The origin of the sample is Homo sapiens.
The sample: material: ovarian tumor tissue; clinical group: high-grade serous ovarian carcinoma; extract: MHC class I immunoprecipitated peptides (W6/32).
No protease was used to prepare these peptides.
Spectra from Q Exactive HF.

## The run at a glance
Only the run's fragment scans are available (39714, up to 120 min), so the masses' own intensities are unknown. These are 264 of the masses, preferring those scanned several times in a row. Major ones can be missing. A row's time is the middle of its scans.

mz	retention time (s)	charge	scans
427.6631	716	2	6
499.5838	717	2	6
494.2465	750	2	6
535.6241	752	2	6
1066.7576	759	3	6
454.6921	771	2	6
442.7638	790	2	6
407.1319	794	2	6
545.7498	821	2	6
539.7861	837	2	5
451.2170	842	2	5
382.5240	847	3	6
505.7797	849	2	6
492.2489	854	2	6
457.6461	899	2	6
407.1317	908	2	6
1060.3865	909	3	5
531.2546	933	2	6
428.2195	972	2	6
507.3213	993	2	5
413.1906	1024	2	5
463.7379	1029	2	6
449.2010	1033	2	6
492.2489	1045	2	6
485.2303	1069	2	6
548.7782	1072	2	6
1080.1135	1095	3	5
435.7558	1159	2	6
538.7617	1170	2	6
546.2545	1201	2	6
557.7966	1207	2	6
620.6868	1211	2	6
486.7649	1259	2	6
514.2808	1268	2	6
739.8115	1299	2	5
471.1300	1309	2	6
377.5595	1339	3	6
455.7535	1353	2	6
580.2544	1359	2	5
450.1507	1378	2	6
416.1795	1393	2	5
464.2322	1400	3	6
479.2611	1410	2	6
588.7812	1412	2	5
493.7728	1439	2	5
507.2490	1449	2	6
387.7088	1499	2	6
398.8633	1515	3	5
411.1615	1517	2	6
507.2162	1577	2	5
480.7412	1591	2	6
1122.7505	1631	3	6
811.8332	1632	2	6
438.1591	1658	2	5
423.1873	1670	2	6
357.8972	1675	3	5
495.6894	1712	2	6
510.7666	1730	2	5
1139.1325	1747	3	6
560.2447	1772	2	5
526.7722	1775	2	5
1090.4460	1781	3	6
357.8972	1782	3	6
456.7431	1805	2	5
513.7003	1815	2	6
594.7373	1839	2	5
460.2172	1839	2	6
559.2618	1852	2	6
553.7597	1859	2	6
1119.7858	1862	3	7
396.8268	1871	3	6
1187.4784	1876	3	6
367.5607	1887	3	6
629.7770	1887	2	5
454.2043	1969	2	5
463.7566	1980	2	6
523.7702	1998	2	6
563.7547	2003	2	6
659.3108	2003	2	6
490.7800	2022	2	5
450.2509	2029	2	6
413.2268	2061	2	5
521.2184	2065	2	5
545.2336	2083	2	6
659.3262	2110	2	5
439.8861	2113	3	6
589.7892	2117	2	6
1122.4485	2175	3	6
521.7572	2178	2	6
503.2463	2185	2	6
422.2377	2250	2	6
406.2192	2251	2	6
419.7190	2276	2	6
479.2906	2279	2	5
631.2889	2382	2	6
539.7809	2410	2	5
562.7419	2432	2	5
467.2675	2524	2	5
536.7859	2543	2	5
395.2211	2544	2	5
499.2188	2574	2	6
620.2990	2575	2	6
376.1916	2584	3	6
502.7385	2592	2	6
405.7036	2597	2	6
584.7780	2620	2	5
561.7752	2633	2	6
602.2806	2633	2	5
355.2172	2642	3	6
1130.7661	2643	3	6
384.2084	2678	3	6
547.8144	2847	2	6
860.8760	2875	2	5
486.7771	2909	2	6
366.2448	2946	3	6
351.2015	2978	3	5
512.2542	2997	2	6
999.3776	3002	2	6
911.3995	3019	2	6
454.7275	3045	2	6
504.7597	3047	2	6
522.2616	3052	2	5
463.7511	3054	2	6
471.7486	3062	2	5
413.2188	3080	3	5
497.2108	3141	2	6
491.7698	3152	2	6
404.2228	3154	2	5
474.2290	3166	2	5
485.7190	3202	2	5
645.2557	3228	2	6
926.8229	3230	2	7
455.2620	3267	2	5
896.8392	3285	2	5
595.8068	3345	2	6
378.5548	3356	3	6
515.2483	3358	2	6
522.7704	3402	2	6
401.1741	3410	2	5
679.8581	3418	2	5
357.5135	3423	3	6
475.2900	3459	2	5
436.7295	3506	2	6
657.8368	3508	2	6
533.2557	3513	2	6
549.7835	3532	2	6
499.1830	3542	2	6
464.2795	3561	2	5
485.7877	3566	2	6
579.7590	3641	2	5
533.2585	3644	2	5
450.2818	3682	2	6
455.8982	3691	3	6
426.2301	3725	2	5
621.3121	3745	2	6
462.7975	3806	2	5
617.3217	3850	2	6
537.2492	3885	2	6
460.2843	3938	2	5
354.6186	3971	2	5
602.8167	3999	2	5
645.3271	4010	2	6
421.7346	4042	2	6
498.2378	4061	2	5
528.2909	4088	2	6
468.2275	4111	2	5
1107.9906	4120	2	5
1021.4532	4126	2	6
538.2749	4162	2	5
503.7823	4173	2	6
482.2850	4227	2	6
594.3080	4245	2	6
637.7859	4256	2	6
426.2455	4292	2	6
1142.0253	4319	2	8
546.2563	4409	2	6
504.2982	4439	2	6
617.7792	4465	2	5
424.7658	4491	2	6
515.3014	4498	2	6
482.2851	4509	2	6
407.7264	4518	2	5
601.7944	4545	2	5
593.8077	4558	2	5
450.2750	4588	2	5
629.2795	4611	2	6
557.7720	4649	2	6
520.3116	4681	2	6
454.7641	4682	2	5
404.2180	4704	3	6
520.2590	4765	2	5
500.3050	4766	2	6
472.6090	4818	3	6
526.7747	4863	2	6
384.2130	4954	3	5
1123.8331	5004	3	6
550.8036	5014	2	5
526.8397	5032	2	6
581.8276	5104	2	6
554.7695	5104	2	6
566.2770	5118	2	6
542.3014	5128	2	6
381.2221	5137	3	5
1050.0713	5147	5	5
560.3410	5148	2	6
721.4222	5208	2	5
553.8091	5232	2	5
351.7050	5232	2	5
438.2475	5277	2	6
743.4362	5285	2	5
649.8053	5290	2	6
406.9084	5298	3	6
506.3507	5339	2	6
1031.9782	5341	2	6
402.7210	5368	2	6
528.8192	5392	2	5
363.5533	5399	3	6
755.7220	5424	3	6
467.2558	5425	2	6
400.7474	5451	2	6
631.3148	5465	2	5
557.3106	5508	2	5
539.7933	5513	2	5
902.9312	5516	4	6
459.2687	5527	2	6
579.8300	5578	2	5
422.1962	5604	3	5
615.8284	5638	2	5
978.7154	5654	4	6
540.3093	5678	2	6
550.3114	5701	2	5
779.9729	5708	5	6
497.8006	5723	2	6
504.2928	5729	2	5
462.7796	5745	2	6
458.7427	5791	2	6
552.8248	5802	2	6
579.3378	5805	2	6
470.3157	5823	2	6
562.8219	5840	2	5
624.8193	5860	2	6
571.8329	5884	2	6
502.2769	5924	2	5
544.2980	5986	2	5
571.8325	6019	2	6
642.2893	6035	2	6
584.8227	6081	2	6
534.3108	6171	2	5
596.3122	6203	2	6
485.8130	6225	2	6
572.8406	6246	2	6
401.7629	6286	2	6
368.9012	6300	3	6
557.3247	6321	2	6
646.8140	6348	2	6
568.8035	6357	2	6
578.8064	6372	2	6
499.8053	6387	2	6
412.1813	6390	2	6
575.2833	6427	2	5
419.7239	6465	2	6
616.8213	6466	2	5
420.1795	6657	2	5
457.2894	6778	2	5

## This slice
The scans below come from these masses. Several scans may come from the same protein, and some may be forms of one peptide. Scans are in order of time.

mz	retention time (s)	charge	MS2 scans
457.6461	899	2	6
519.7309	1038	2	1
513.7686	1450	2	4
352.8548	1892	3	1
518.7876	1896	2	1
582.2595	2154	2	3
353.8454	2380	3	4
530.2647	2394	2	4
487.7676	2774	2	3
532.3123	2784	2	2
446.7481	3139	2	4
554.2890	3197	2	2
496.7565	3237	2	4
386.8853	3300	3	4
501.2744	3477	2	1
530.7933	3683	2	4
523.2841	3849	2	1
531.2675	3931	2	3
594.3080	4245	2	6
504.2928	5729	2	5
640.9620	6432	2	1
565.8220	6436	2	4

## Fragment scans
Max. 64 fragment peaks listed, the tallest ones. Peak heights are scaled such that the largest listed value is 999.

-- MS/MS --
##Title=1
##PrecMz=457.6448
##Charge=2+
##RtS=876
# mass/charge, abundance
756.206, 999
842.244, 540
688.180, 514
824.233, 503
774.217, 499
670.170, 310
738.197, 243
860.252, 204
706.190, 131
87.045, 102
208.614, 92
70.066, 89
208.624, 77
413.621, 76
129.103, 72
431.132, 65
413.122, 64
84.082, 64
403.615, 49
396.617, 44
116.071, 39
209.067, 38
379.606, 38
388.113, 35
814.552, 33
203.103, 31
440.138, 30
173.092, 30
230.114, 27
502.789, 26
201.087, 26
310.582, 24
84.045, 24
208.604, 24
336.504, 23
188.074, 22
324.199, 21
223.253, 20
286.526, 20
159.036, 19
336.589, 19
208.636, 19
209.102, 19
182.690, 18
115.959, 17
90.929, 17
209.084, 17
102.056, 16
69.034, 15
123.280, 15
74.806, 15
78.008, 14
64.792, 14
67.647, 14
Potential peptides: no reliable match

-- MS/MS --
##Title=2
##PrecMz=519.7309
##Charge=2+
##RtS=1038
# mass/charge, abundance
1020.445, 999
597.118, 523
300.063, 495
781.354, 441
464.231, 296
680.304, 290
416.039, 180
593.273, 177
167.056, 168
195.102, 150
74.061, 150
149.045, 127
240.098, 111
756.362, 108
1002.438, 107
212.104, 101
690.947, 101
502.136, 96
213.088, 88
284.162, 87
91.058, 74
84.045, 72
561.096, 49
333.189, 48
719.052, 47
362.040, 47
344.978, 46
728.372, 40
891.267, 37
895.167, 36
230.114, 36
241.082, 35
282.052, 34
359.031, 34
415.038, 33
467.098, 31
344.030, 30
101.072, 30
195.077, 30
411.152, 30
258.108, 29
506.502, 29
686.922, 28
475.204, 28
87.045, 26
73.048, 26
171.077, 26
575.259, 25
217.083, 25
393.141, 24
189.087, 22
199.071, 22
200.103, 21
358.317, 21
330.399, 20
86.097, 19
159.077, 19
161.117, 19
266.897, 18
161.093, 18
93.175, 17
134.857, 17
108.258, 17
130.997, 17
Potential peptides:
  QETSEMRSA - 0.99
Fragment matches: {"74.061": "T immonium", "84.045": "E-H2O immonium", "101.072": "a1", "159.077": "y2-H2O", "230.114": "a2", "240.098": "b2-H2O", "241.082": "b2-NH3", "258.108": "b2", "333.189": "y3", "464.231": "y4", "475.204": "b8(2+)", "575.259": "y5-H2O", "593.273": "y5", "680.304": "y6", "781.354": "y7"}

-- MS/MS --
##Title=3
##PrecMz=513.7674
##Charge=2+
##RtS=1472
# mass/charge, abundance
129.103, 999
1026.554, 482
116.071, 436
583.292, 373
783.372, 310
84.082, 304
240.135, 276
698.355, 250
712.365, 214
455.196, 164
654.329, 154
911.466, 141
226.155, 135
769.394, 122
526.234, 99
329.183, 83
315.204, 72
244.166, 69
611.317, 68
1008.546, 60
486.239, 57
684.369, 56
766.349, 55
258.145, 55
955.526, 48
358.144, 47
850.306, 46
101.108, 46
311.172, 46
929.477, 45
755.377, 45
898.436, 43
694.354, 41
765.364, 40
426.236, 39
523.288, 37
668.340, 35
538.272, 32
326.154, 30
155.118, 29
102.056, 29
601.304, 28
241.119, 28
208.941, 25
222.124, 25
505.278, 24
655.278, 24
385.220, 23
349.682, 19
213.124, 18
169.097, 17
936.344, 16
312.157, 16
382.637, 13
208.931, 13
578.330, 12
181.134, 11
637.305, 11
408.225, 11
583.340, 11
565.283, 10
Potential peptides:
  KEAPPMEKP - 0.99
Fragment matches: {"84.082": "K-NH3 immonium", "101.108": "a1", "102.056": "E immonium", "116.071": "y1", "169.097": "internal-AP", "226.155": "y2-H2O", "240.135": "b2-H2O", "241.119": "b2-NH3", "244.166": "y2", "258.145": "b2", "311.172": "b3-H2O", "312.157": "b3-NH3", "326.154": "internal-PPM", "329.183": "b3", "349.682": "y6(2+)", "358.144": "internal-PME", "408.225": "b4-H2O", "426.236": "b4", "455.196": "internal-PPME", "486.239": "y4-H2O", "505.278": "b5-H2O", "523.288": "b5", "583.292": "y5-H2O", "601.304": "y5", "637.305": "b6-NH3", "654.329": "b6", "698.355": "y6", "755.377": "a7", "765.364": "b7-H2O", "766.349": "b7-NH3", "769.394": "y7", "783.372": "b7", "898.436": "y8", "911.466": "b8"}

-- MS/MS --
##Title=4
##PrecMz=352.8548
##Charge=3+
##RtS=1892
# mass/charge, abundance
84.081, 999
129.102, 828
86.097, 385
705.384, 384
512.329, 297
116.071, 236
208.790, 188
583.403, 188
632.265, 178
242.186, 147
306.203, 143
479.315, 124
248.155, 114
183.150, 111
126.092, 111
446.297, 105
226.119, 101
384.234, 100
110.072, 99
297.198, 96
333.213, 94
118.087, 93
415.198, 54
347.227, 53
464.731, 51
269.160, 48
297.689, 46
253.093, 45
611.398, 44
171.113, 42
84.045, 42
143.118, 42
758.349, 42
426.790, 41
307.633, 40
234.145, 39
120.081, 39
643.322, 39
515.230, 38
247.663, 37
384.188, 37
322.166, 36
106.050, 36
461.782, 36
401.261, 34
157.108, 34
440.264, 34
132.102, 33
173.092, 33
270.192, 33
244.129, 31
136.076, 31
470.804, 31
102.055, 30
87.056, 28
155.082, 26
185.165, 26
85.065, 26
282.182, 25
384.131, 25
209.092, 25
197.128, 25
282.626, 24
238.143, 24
Potential peptides:
  KVADKMDHL - 0.90
Fragment matches: {"84.081": "K-NH3 immonium", "86.097": "L/I immonium", "110.072": "H immonium", "132.102": "y1", "269.160": "y2", "282.182": "b3-NH3", "322.166": "y5(2+)", "384.188": "y3", "415.198": "y7(2+)", "464.731": "y8(2+)", "515.230": "y4", "643.322": "y5", "758.349": "y6"}

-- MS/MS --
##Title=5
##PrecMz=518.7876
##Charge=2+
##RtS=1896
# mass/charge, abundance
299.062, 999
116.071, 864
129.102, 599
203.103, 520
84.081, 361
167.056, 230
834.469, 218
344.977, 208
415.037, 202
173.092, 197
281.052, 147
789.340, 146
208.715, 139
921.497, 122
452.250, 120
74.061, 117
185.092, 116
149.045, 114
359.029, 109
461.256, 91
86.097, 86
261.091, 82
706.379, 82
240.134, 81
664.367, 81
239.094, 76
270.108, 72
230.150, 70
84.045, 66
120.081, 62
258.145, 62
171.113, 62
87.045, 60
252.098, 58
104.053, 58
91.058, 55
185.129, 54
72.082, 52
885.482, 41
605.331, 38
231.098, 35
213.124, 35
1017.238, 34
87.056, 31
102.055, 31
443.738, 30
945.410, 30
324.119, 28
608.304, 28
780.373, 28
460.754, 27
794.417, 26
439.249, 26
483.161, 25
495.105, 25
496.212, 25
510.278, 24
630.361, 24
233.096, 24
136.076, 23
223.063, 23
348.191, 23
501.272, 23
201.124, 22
Potential peptides:
  KETVFTKSP - 0.99
Fragment matches: {"72.082": "V immonium", "74.061": "T immonium", "84.045": "E-H2O immonium", "84.081": "K-NH3 immonium", "102.055": "E immonium", "116.071": "y1", "120.081": "F immonium", "185.092": "y2-H2O", "203.103": "y2", "230.150": "a2", "240.134": "b2-H2O", "258.145": "b2", "348.191": "internal-TVF", "452.250": "b8-H2O(2+)", "461.256": "b8(2+)", "510.278": "precursor-NH3(2+)", "605.331": "b5", "706.379": "b6", "834.469": "b7", "921.497": "b8"}

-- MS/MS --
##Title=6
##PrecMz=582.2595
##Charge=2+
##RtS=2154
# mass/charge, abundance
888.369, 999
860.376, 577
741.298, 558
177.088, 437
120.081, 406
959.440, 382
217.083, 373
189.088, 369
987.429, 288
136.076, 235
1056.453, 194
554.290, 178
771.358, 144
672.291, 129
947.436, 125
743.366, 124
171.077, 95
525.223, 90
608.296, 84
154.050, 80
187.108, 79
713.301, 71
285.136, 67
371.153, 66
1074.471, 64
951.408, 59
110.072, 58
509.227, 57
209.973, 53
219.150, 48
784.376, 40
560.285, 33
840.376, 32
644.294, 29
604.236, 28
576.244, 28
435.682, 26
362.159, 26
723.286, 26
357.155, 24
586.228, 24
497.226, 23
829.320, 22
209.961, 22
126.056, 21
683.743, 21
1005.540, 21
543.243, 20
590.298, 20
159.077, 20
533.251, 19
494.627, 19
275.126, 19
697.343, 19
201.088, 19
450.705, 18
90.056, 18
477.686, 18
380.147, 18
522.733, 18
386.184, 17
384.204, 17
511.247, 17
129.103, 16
Potential peptides:
  SEYSHHFVSA - 0.99
Fragment matches: {"90.056": "y1", "110.072": "H immonium", "120.081": "F immonium", "136.076": "Y immonium", "159.077": "y2-H2O", "177.088": "y2", "187.108": "internal-VS", "189.088": "a2", "217.083": "b2", "275.126": "internal-HH", "285.136": "internal-HF", "362.159": "internal-SHH", "371.153": "b6(2+)", "380.147": "b3", "384.204": "internal-HFV", "435.682": "b7-H2O(2+)", "509.227": "internal-SHHF", "525.223": "internal-YSHH", "560.285": "y5", "576.244": "a5", "586.228": "b5-H2O", "604.236": "b5", "697.343": "y6", "713.301": "a6", "723.286": "b6-H2O", "741.298": "b6", "784.376": "y7", "860.376": "a7", "888.369": "b7", "947.436": "y8", "959.440": "a8", "987.429": "b8", "1056.453": "b9-H2O", "1074.471": "b9"}

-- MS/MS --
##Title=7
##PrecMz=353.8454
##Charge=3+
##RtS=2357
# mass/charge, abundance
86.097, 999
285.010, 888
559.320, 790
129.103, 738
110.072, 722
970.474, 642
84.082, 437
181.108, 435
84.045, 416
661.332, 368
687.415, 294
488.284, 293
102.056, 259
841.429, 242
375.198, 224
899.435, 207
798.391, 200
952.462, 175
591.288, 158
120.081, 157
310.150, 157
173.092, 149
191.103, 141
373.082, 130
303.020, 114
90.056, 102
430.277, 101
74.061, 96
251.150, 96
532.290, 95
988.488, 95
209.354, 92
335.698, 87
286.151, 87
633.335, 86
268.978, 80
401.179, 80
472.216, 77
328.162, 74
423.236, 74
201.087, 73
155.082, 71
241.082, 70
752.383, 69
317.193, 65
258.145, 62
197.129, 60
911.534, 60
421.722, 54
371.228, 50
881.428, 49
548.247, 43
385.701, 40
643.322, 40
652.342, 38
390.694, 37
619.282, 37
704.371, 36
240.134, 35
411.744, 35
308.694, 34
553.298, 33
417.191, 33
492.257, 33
Potential peptides:
  AERDFIHTA - 0.99
Fragment matches: {"74.061": "T immonium", "84.045": "E-H2O immonium", "86.097": "L/I immonium", "90.056": "y1", "102.056": "E immonium", "110.072": "H immonium", "120.081": "F immonium", "173.092": "a2", "191.103": "y2", "201.087": "b2", "310.150": "y3-H2O", "328.162": "y3", "401.179": "internal-ERD", "423.236": "y4-H2O", "472.216": "b4", "532.290": "internal-RDFI", "548.247": "internal-ERDF", "591.288": "a5", "619.282": "b5", "841.429": "y7-H2O", "952.462": "b8-H2O", "970.474": "b8", "988.488": "y8"}

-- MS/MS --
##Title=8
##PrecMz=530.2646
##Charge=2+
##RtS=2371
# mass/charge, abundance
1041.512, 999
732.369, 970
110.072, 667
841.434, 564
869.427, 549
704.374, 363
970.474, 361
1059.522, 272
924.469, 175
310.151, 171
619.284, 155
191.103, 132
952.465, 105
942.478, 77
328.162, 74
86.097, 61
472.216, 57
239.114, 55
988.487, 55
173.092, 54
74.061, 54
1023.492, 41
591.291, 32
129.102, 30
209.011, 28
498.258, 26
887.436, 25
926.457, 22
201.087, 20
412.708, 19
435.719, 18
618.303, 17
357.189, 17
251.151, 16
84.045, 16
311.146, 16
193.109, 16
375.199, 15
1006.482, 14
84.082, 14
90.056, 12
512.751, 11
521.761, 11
The same neutral mass as scan 7, at another charge and at about the same time. Shared peaks include that scan's b2, b4, b5, b8, y1, y2, y3 and y8.
Potential peptides:
  AERDFIHTA - 0.99
Fragment matches: {"74.061": "T immonium", "84.045": "E-H2O immonium", "86.097": "L/I immonium", "90.056": "y1", "110.072": "H immonium", "173.092": "a2", "191.103": "y2", "201.087": "b2", "239.114": "internal-HT", "251.151": "internal-IH", "310.151": "y3-H2O", "328.162": "y3", "357.189": "b3", "472.216": "b4", "591.291": "a5", "619.284": "b5", "704.374": "a6", "732.369": "b6", "841.434": "y7-H2O", "869.427": "b7", "942.478": "a8", "952.465": "b8-H2O", "970.474": "b8", "988.487": "y8", "1059.522": "precursor"}

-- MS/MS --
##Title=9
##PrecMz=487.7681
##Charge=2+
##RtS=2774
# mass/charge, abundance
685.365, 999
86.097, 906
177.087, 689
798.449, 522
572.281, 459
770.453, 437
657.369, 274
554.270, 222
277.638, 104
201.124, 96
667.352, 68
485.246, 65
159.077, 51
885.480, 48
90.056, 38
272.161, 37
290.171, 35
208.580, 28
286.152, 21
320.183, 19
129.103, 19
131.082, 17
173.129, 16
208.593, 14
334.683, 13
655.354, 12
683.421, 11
Potential peptides:
  REAQSLISA - 0.99
Fragment matches: {"86.097": "L/I immonium", "90.056": "y1", "159.077": "y2-H2O", "173.129": "internal-SL-CO", "177.087": "y2", "201.124": "internal-SL", "272.161": "y3-H2O", "277.638": "b5-H2O(2+)", "286.152": "b2", "290.171": "y3", "485.246": "b4", "554.270": "b5-H2O", "572.281": "b5", "657.369": "a6", "667.352": "b6-H2O", "685.365": "b6", "770.453": "a7", "798.449": "b7", "885.480": "b8"}

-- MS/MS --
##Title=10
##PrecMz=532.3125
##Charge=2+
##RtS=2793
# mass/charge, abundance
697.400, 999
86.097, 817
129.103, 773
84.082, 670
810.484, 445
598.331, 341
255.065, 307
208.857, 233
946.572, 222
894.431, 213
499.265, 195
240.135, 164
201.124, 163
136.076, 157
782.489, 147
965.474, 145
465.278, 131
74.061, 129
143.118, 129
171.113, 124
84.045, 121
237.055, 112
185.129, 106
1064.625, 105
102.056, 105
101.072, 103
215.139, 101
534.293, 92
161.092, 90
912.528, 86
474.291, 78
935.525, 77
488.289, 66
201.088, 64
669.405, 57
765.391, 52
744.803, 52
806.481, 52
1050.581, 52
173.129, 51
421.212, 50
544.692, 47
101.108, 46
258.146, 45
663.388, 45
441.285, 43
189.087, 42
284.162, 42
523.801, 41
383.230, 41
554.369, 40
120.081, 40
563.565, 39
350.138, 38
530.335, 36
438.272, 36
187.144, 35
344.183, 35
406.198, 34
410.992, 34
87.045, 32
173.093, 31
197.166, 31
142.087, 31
Potential peptides:
  KEYLKQLAA - 0.75
  KEYLALQKA - 0.20
The evidence is split between these peptides.
Fragment matches (top candidate): {"84.045": "E-H2O immonium", "84.082": "K-NH3 immonium", "86.097": "L/I immonium", "101.072": "Q immonium", "101.108": "a1", "102.056": "E immonium", "136.076": "Y immonium", "161.092": "y2", "240.135": "b2-H2O", "258.146": "b2", "421.212": "b3", "523.801": "precursor-NH3(2+)", "530.335": "y5", "534.293": "b4", "806.481": "y7", "935.525": "y8"}

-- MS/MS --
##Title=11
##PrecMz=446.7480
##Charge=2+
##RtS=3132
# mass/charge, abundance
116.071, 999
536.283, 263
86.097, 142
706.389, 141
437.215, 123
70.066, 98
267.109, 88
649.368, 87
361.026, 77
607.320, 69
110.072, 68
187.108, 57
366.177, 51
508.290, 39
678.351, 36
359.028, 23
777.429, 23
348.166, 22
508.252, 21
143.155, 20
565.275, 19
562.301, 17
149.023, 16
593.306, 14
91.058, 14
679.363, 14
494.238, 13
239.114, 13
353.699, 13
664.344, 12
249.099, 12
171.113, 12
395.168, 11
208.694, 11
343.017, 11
Potential peptides:
  HEVAVLGAP - 0.99
Fragment matches: {"70.066": "P immonium", "86.097": "L/I immonium", "110.072": "H immonium", "116.071": "y1", "171.113": "internal-VA", "187.108": "y2", "239.114": "a2", "249.099": "b2-H2O", "267.109": "b2", "348.166": "b3-H2O", "353.699": "b7(2+)", "366.177": "b3", "437.215": "b4", "508.290": "a5", "536.283": "b5", "649.368": "b6", "706.389": "b7", "777.429": "b8"}

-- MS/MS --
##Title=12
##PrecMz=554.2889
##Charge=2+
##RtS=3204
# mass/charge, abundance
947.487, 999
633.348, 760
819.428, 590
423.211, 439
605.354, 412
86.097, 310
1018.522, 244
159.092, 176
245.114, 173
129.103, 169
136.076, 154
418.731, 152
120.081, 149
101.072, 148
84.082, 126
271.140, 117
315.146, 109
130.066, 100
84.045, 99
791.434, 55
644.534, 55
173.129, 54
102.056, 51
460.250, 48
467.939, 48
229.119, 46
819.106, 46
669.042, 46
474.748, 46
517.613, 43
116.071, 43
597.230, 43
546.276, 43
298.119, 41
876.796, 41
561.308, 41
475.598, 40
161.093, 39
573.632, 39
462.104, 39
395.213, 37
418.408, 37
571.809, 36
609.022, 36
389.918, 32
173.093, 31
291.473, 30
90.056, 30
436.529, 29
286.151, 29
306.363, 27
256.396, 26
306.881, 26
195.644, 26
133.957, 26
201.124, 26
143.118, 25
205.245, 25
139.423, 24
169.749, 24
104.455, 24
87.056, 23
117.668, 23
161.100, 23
Potential peptides:
  REHPLWQAA - 0.99
Fragment matches: {"84.045": "E-H2O immonium", "86.097": "L/I immonium", "90.056": "y1", "101.072": "Q immonium", "102.056": "E immonium", "159.092": "W immonium", "161.093": "y2", "271.140": "y3-H2O", "286.151": "b2", "315.146": "internal-WQ", "395.213": "a3", "423.211": "b3", "605.354": "a5", "633.348": "b5", "791.434": "a6", "819.428": "b6", "947.487": "b7", "1018.522": "b8"}

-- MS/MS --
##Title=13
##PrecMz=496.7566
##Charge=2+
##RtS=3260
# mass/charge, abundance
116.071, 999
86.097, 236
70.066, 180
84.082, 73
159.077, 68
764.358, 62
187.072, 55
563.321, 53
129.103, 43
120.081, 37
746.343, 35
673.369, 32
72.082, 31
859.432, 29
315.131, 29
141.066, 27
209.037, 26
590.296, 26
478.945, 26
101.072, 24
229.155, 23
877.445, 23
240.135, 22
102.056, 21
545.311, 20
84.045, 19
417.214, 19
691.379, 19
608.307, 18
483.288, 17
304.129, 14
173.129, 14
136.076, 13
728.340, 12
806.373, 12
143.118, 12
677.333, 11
Potential peptides:
  GEQKFSSLP - 0.99
Fragment matches: {"70.066": "P immonium", "84.045": "E-H2O immonium", "84.082": "K-NH3 immonium", "86.097": "L/I immonium", "101.072": "Q immonium", "102.056": "E immonium", "116.071": "y1", "120.081": "F immonium", "159.077": "a2", "187.072": "b2", "229.155": "y2", "315.131": "b3", "590.296": "b5", "677.333": "b6", "746.343": "b7-H2O", "764.358": "b7", "859.432": "b8-H2O", "877.445": "b8"}

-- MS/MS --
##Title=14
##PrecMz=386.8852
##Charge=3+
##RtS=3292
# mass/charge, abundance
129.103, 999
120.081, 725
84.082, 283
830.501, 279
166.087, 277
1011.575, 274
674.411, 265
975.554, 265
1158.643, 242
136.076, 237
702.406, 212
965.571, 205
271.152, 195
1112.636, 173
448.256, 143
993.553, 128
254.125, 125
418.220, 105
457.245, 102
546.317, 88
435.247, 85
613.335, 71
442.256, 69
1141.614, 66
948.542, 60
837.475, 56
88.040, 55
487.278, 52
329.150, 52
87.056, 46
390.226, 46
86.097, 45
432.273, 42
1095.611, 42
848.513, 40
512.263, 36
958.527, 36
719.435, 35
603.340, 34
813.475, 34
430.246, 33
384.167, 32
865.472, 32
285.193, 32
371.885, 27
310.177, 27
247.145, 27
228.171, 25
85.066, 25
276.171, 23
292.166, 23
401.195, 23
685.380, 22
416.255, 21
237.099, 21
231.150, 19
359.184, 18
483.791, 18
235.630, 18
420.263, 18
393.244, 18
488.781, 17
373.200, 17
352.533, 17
Potential peptides:
  NRFKGVKYF - 0.99
Fragment matches: {"84.082": "K-NH3 immonium", "87.056": "a1", "120.081": "F immonium", "136.076": "Y immonium", "166.087": "y1", "228.171": "internal-VK", "254.125": "b2-NH3", "271.152": "b2", "276.171": "internal-FK", "285.193": "internal-KGV", "292.166": "internal-KY", "329.150": "y2", "390.226": "a3", "401.195": "b3-NH3", "418.220": "b3", "432.273": "internal-RFK", "448.256": "internal-GVKY", "457.245": "y3", "546.317": "b4", "603.340": "b5", "613.335": "y5", "674.411": "a6", "685.380": "b6-NH3", "702.406": "b6", "813.475": "b7-NH3", "830.501": "b7", "975.554": "b8-H2O", "1158.643": "precursor"}

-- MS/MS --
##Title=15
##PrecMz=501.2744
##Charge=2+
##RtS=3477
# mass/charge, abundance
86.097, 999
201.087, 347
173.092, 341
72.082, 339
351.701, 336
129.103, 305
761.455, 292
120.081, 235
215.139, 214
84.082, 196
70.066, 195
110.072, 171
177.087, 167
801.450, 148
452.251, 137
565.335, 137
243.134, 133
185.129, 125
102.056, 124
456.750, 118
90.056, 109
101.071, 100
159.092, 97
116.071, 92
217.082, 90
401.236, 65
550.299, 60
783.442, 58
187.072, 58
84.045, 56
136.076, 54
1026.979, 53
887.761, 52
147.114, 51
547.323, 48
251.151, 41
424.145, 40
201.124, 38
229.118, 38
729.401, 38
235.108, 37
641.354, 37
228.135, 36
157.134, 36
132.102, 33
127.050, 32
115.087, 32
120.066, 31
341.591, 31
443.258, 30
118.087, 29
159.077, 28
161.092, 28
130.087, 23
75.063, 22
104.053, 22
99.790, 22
Potential peptides:
  AEVHLKFSA - 0.99
Fragment matches: {"72.082": "V immonium", "84.045": "E-H2O immonium", "84.082": "K-NH3 immonium", "86.097": "L/I immonium", "90.056": "y1", "102.056": "E immonium", "110.072": "H immonium", "120.081": "F immonium", "159.077": "y2-H2O", "173.092": "a2", "177.087": "y2", "201.087": "b2", "201.124": "internal-EV-CO", "229.118": "internal-EV", "235.108": "internal-FS", "251.151": "internal-HL", "351.701": "y6(2+)", "401.236": "y7(2+)", "452.251": "y4", "456.750": "b8(2+)", "547.323": "y5-H2O", "550.299": "b5", "565.335": "y5"}

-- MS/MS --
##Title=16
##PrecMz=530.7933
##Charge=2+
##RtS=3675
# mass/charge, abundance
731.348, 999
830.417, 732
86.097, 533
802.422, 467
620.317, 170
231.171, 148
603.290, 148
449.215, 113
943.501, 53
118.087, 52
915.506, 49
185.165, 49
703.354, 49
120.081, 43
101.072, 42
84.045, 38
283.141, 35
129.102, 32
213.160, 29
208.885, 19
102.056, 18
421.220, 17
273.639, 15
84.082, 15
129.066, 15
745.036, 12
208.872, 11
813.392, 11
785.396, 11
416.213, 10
Potential peptides:
  REYPGQVLV - 0.99
Fragment matches: {"84.045": "E-H2O immonium", "86.097": "L/I immonium", "101.072": "Q immonium", "102.056": "E immonium", "118.087": "y1", "213.160": "y2-H2O", "231.171": "y2", "273.639": "b4(2+)", "283.141": "internal-PGQ", "421.220": "a3", "449.215": "b3", "603.290": "b5", "703.354": "a6", "731.348": "b6", "802.422": "a7", "813.392": "b7-NH3", "830.417": "b7", "915.506": "a8", "943.501": "b8"}

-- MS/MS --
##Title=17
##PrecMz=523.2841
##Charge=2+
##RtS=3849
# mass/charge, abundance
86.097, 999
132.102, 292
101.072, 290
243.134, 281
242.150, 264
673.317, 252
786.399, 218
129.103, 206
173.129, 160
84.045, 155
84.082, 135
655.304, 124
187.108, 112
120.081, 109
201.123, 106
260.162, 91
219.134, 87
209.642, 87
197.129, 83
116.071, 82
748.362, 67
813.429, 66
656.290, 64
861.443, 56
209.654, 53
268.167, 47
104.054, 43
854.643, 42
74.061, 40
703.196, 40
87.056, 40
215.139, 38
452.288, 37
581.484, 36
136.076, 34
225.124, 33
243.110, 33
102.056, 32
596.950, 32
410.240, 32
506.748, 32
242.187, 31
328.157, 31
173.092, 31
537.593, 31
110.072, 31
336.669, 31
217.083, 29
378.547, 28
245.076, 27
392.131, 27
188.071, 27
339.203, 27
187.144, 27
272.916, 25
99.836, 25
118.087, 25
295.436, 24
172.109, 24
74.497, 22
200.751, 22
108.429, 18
Potential peptides: no reliable match

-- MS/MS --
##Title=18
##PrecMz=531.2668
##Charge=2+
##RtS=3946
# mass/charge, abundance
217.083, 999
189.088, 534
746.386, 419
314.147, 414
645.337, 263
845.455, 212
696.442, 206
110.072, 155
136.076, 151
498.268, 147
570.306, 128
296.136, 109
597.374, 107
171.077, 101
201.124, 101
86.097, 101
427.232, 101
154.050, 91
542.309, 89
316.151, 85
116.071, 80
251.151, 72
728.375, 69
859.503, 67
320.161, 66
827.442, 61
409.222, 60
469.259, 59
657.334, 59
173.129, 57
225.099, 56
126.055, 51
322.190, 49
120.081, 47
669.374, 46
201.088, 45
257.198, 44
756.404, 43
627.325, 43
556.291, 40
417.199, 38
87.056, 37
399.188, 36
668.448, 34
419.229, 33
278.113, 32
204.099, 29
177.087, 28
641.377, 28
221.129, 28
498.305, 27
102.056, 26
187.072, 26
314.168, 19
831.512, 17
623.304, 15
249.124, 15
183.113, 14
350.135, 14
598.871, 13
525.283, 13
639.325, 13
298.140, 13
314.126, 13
Potential peptides:
  SEVTFALHSA - 0.99
Fragment matches: {"86.097": "L/I immonium", "102.056": "E immonium", "110.072": "H immonium", "120.081": "F immonium", "173.129": "internal-VT-CO", "177.087": "y2", "183.113": "internal-VT-H2O", "189.088": "a2", "201.124": "internal-VT", "217.083": "b2", "221.129": "internal-TF-CO", "225.099": "internal-HS", "249.124": "internal-TF", "251.151": "internal-LH", "296.136": "y3-H2O", "298.140": "b3-H2O", "314.147": "y3", "314.168": "y6-H2O(2+)", "316.151": "b3", "320.161": "internal-TFA", "322.190": "internal-ALH", "399.188": "b4-H2O", "409.222": "y4-H2O", "417.199": "b4", "419.229": "internal-VTFA", "427.232": "y4", "469.259": "internal-FALH", "498.268": "y5", "627.325": "y6-H2O", "645.337": "y6", "728.375": "y7-H2O", "746.386": "y7", "827.442": "y8-H2O", "845.455": "y8"}

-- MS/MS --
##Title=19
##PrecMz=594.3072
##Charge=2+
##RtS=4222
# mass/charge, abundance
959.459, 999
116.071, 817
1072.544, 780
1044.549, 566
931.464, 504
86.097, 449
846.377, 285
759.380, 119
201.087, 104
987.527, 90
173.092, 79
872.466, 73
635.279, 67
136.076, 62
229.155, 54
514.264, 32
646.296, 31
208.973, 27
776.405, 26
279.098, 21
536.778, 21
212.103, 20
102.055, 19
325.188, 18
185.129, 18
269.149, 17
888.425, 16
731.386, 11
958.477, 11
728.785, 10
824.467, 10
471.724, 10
Potential peptides:
  AEYDRPNLLP - 0.99
Fragment matches: {"86.097": "L/I immonium", "102.055": "E immonium", "116.071": "y1", "136.076": "Y immonium", "173.092": "a2", "201.087": "b2", "212.103": "internal-PN", "229.155": "y2", "279.098": "internal-YD", "325.188": "internal-PNL", "471.724": "b8-NH3(2+)", "536.778": "b9(2+)", "635.279": "b5", "824.467": "y7", "846.377": "b7", "931.464": "a8", "959.459": "b8", "987.527": "y8", "1044.549": "a9", "1072.544": "b9"}

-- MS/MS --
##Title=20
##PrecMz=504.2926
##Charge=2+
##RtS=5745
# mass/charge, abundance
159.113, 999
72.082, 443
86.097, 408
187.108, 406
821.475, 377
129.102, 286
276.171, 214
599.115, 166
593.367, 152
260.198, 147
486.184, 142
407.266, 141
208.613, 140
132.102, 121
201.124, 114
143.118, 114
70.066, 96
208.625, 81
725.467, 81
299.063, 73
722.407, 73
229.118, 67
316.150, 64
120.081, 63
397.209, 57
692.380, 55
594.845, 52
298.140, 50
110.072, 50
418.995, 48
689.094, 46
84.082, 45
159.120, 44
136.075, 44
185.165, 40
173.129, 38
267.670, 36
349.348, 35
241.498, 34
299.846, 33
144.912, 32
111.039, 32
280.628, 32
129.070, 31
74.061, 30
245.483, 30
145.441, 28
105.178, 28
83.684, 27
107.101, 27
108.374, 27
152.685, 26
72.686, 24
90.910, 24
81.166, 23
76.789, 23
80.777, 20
Potential peptides:
  SVVESVFKL - 0.99
Fragment matches: {"72.082": "V immonium", "84.082": "K-NH3 immonium", "86.097": "L/I immonium", "120.081": "F immonium", "132.102": "y1", "159.113": "a2", "187.108": "b2", "201.124": "internal-VE-CO", "229.118": "internal-VE", "260.198": "y2", "276.171": "internal-FK", "298.140": "internal-VES-H2O", "316.150": "internal-VES", "397.209": "b4-H2O", "407.266": "y3", "593.367": "y5", "722.407": "y6", "821.475": "y7"}

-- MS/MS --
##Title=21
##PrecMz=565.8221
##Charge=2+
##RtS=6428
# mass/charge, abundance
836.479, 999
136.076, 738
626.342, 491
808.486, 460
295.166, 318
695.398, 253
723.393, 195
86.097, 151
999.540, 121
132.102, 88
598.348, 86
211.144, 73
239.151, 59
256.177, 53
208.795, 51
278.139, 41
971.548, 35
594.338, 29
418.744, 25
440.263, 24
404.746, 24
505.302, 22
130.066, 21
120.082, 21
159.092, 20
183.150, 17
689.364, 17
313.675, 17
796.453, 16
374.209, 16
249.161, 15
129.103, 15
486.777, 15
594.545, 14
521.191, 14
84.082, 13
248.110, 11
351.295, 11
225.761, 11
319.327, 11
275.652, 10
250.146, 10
Potential peptides:
  VRPSWPLYL - 0.99
Fragment matches: {"86.097": "L/I immonium", "132.102": "y1", "136.076": "Y immonium", "159.092": "W immonium", "183.150": "internal-PL-CO", "211.144": "internal-PL", "239.151": "b2-NH3", "256.177": "b2", "295.166": "y2", "313.675": "b5(2+)", "374.209": "internal-PLY", "418.744": "b7(2+)", "440.263": "b4", "505.302": "y4", "598.348": "a5", "626.342": "b5", "695.398": "a6", "723.393": "b6", "808.486": "a7", "836.479": "b7", "971.548": "a8", "999.540": "b8"}

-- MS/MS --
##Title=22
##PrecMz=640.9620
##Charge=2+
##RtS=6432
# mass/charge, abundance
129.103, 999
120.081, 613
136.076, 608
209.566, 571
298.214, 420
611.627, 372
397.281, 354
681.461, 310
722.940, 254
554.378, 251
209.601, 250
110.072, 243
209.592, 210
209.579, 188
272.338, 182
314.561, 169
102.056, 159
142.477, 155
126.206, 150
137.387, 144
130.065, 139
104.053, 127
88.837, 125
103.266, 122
Potential peptides: unidentified

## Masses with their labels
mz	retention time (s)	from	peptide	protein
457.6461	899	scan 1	unknown	-
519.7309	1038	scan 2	QETSEMRSA	MLF2
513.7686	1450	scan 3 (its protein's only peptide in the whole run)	KEAPPMEKP	RPS15 (rests on one peptide)
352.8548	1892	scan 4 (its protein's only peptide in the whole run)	KVADKMDHL	FKBP15 (rests on one peptide)
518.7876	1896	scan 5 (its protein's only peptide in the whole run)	KETVFTKSP	RPS2 (rests on one peptide)
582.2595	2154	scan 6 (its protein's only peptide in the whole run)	SEYSHHFVSA	PLXNB1 (rests on one peptide)
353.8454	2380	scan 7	AERDFIHTA	SH3GLB2
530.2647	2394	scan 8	AERDFIHTA	SH3GLB2
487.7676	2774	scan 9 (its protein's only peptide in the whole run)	REAQSLISA	SRSF11 (rests on one peptide)
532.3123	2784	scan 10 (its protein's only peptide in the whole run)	KEYLKQLAA (uncertain)	TOX, if the peptide is right (rests on one peptide)
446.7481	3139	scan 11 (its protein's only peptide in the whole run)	HEVAVLGAP	IFITM3 (rests on one peptide)
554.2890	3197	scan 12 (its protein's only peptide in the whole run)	REHPLWQAA	TOR4A (rests on one peptide)
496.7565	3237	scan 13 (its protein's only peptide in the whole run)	GEQKFSSLP	NNMT (rests on one peptide)
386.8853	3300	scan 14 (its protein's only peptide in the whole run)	NRFKGVKYF	DPP8 (rests on one peptide)
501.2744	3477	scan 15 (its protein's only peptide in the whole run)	AEVHLKFSA	GAS7 (rests on one peptide)
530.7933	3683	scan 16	REYPGQVLV	FCGBP
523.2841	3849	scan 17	unknown	-
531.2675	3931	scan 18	SEVTFALHSA	AAMP
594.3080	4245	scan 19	AEYDRPNLLP	VPS41
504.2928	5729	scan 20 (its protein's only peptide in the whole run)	SVVESVFKL	EIF6 (rests on one peptide)
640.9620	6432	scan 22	unknown	-
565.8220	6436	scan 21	VRPSWPLYL	FCGBP

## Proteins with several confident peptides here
- Scans 16 and 21: 2 peptides of IgGFc-binding protein (FCGBP, Q9Y6R7). These scans cover residues 299-307 and 936-944 of its 5405 residues.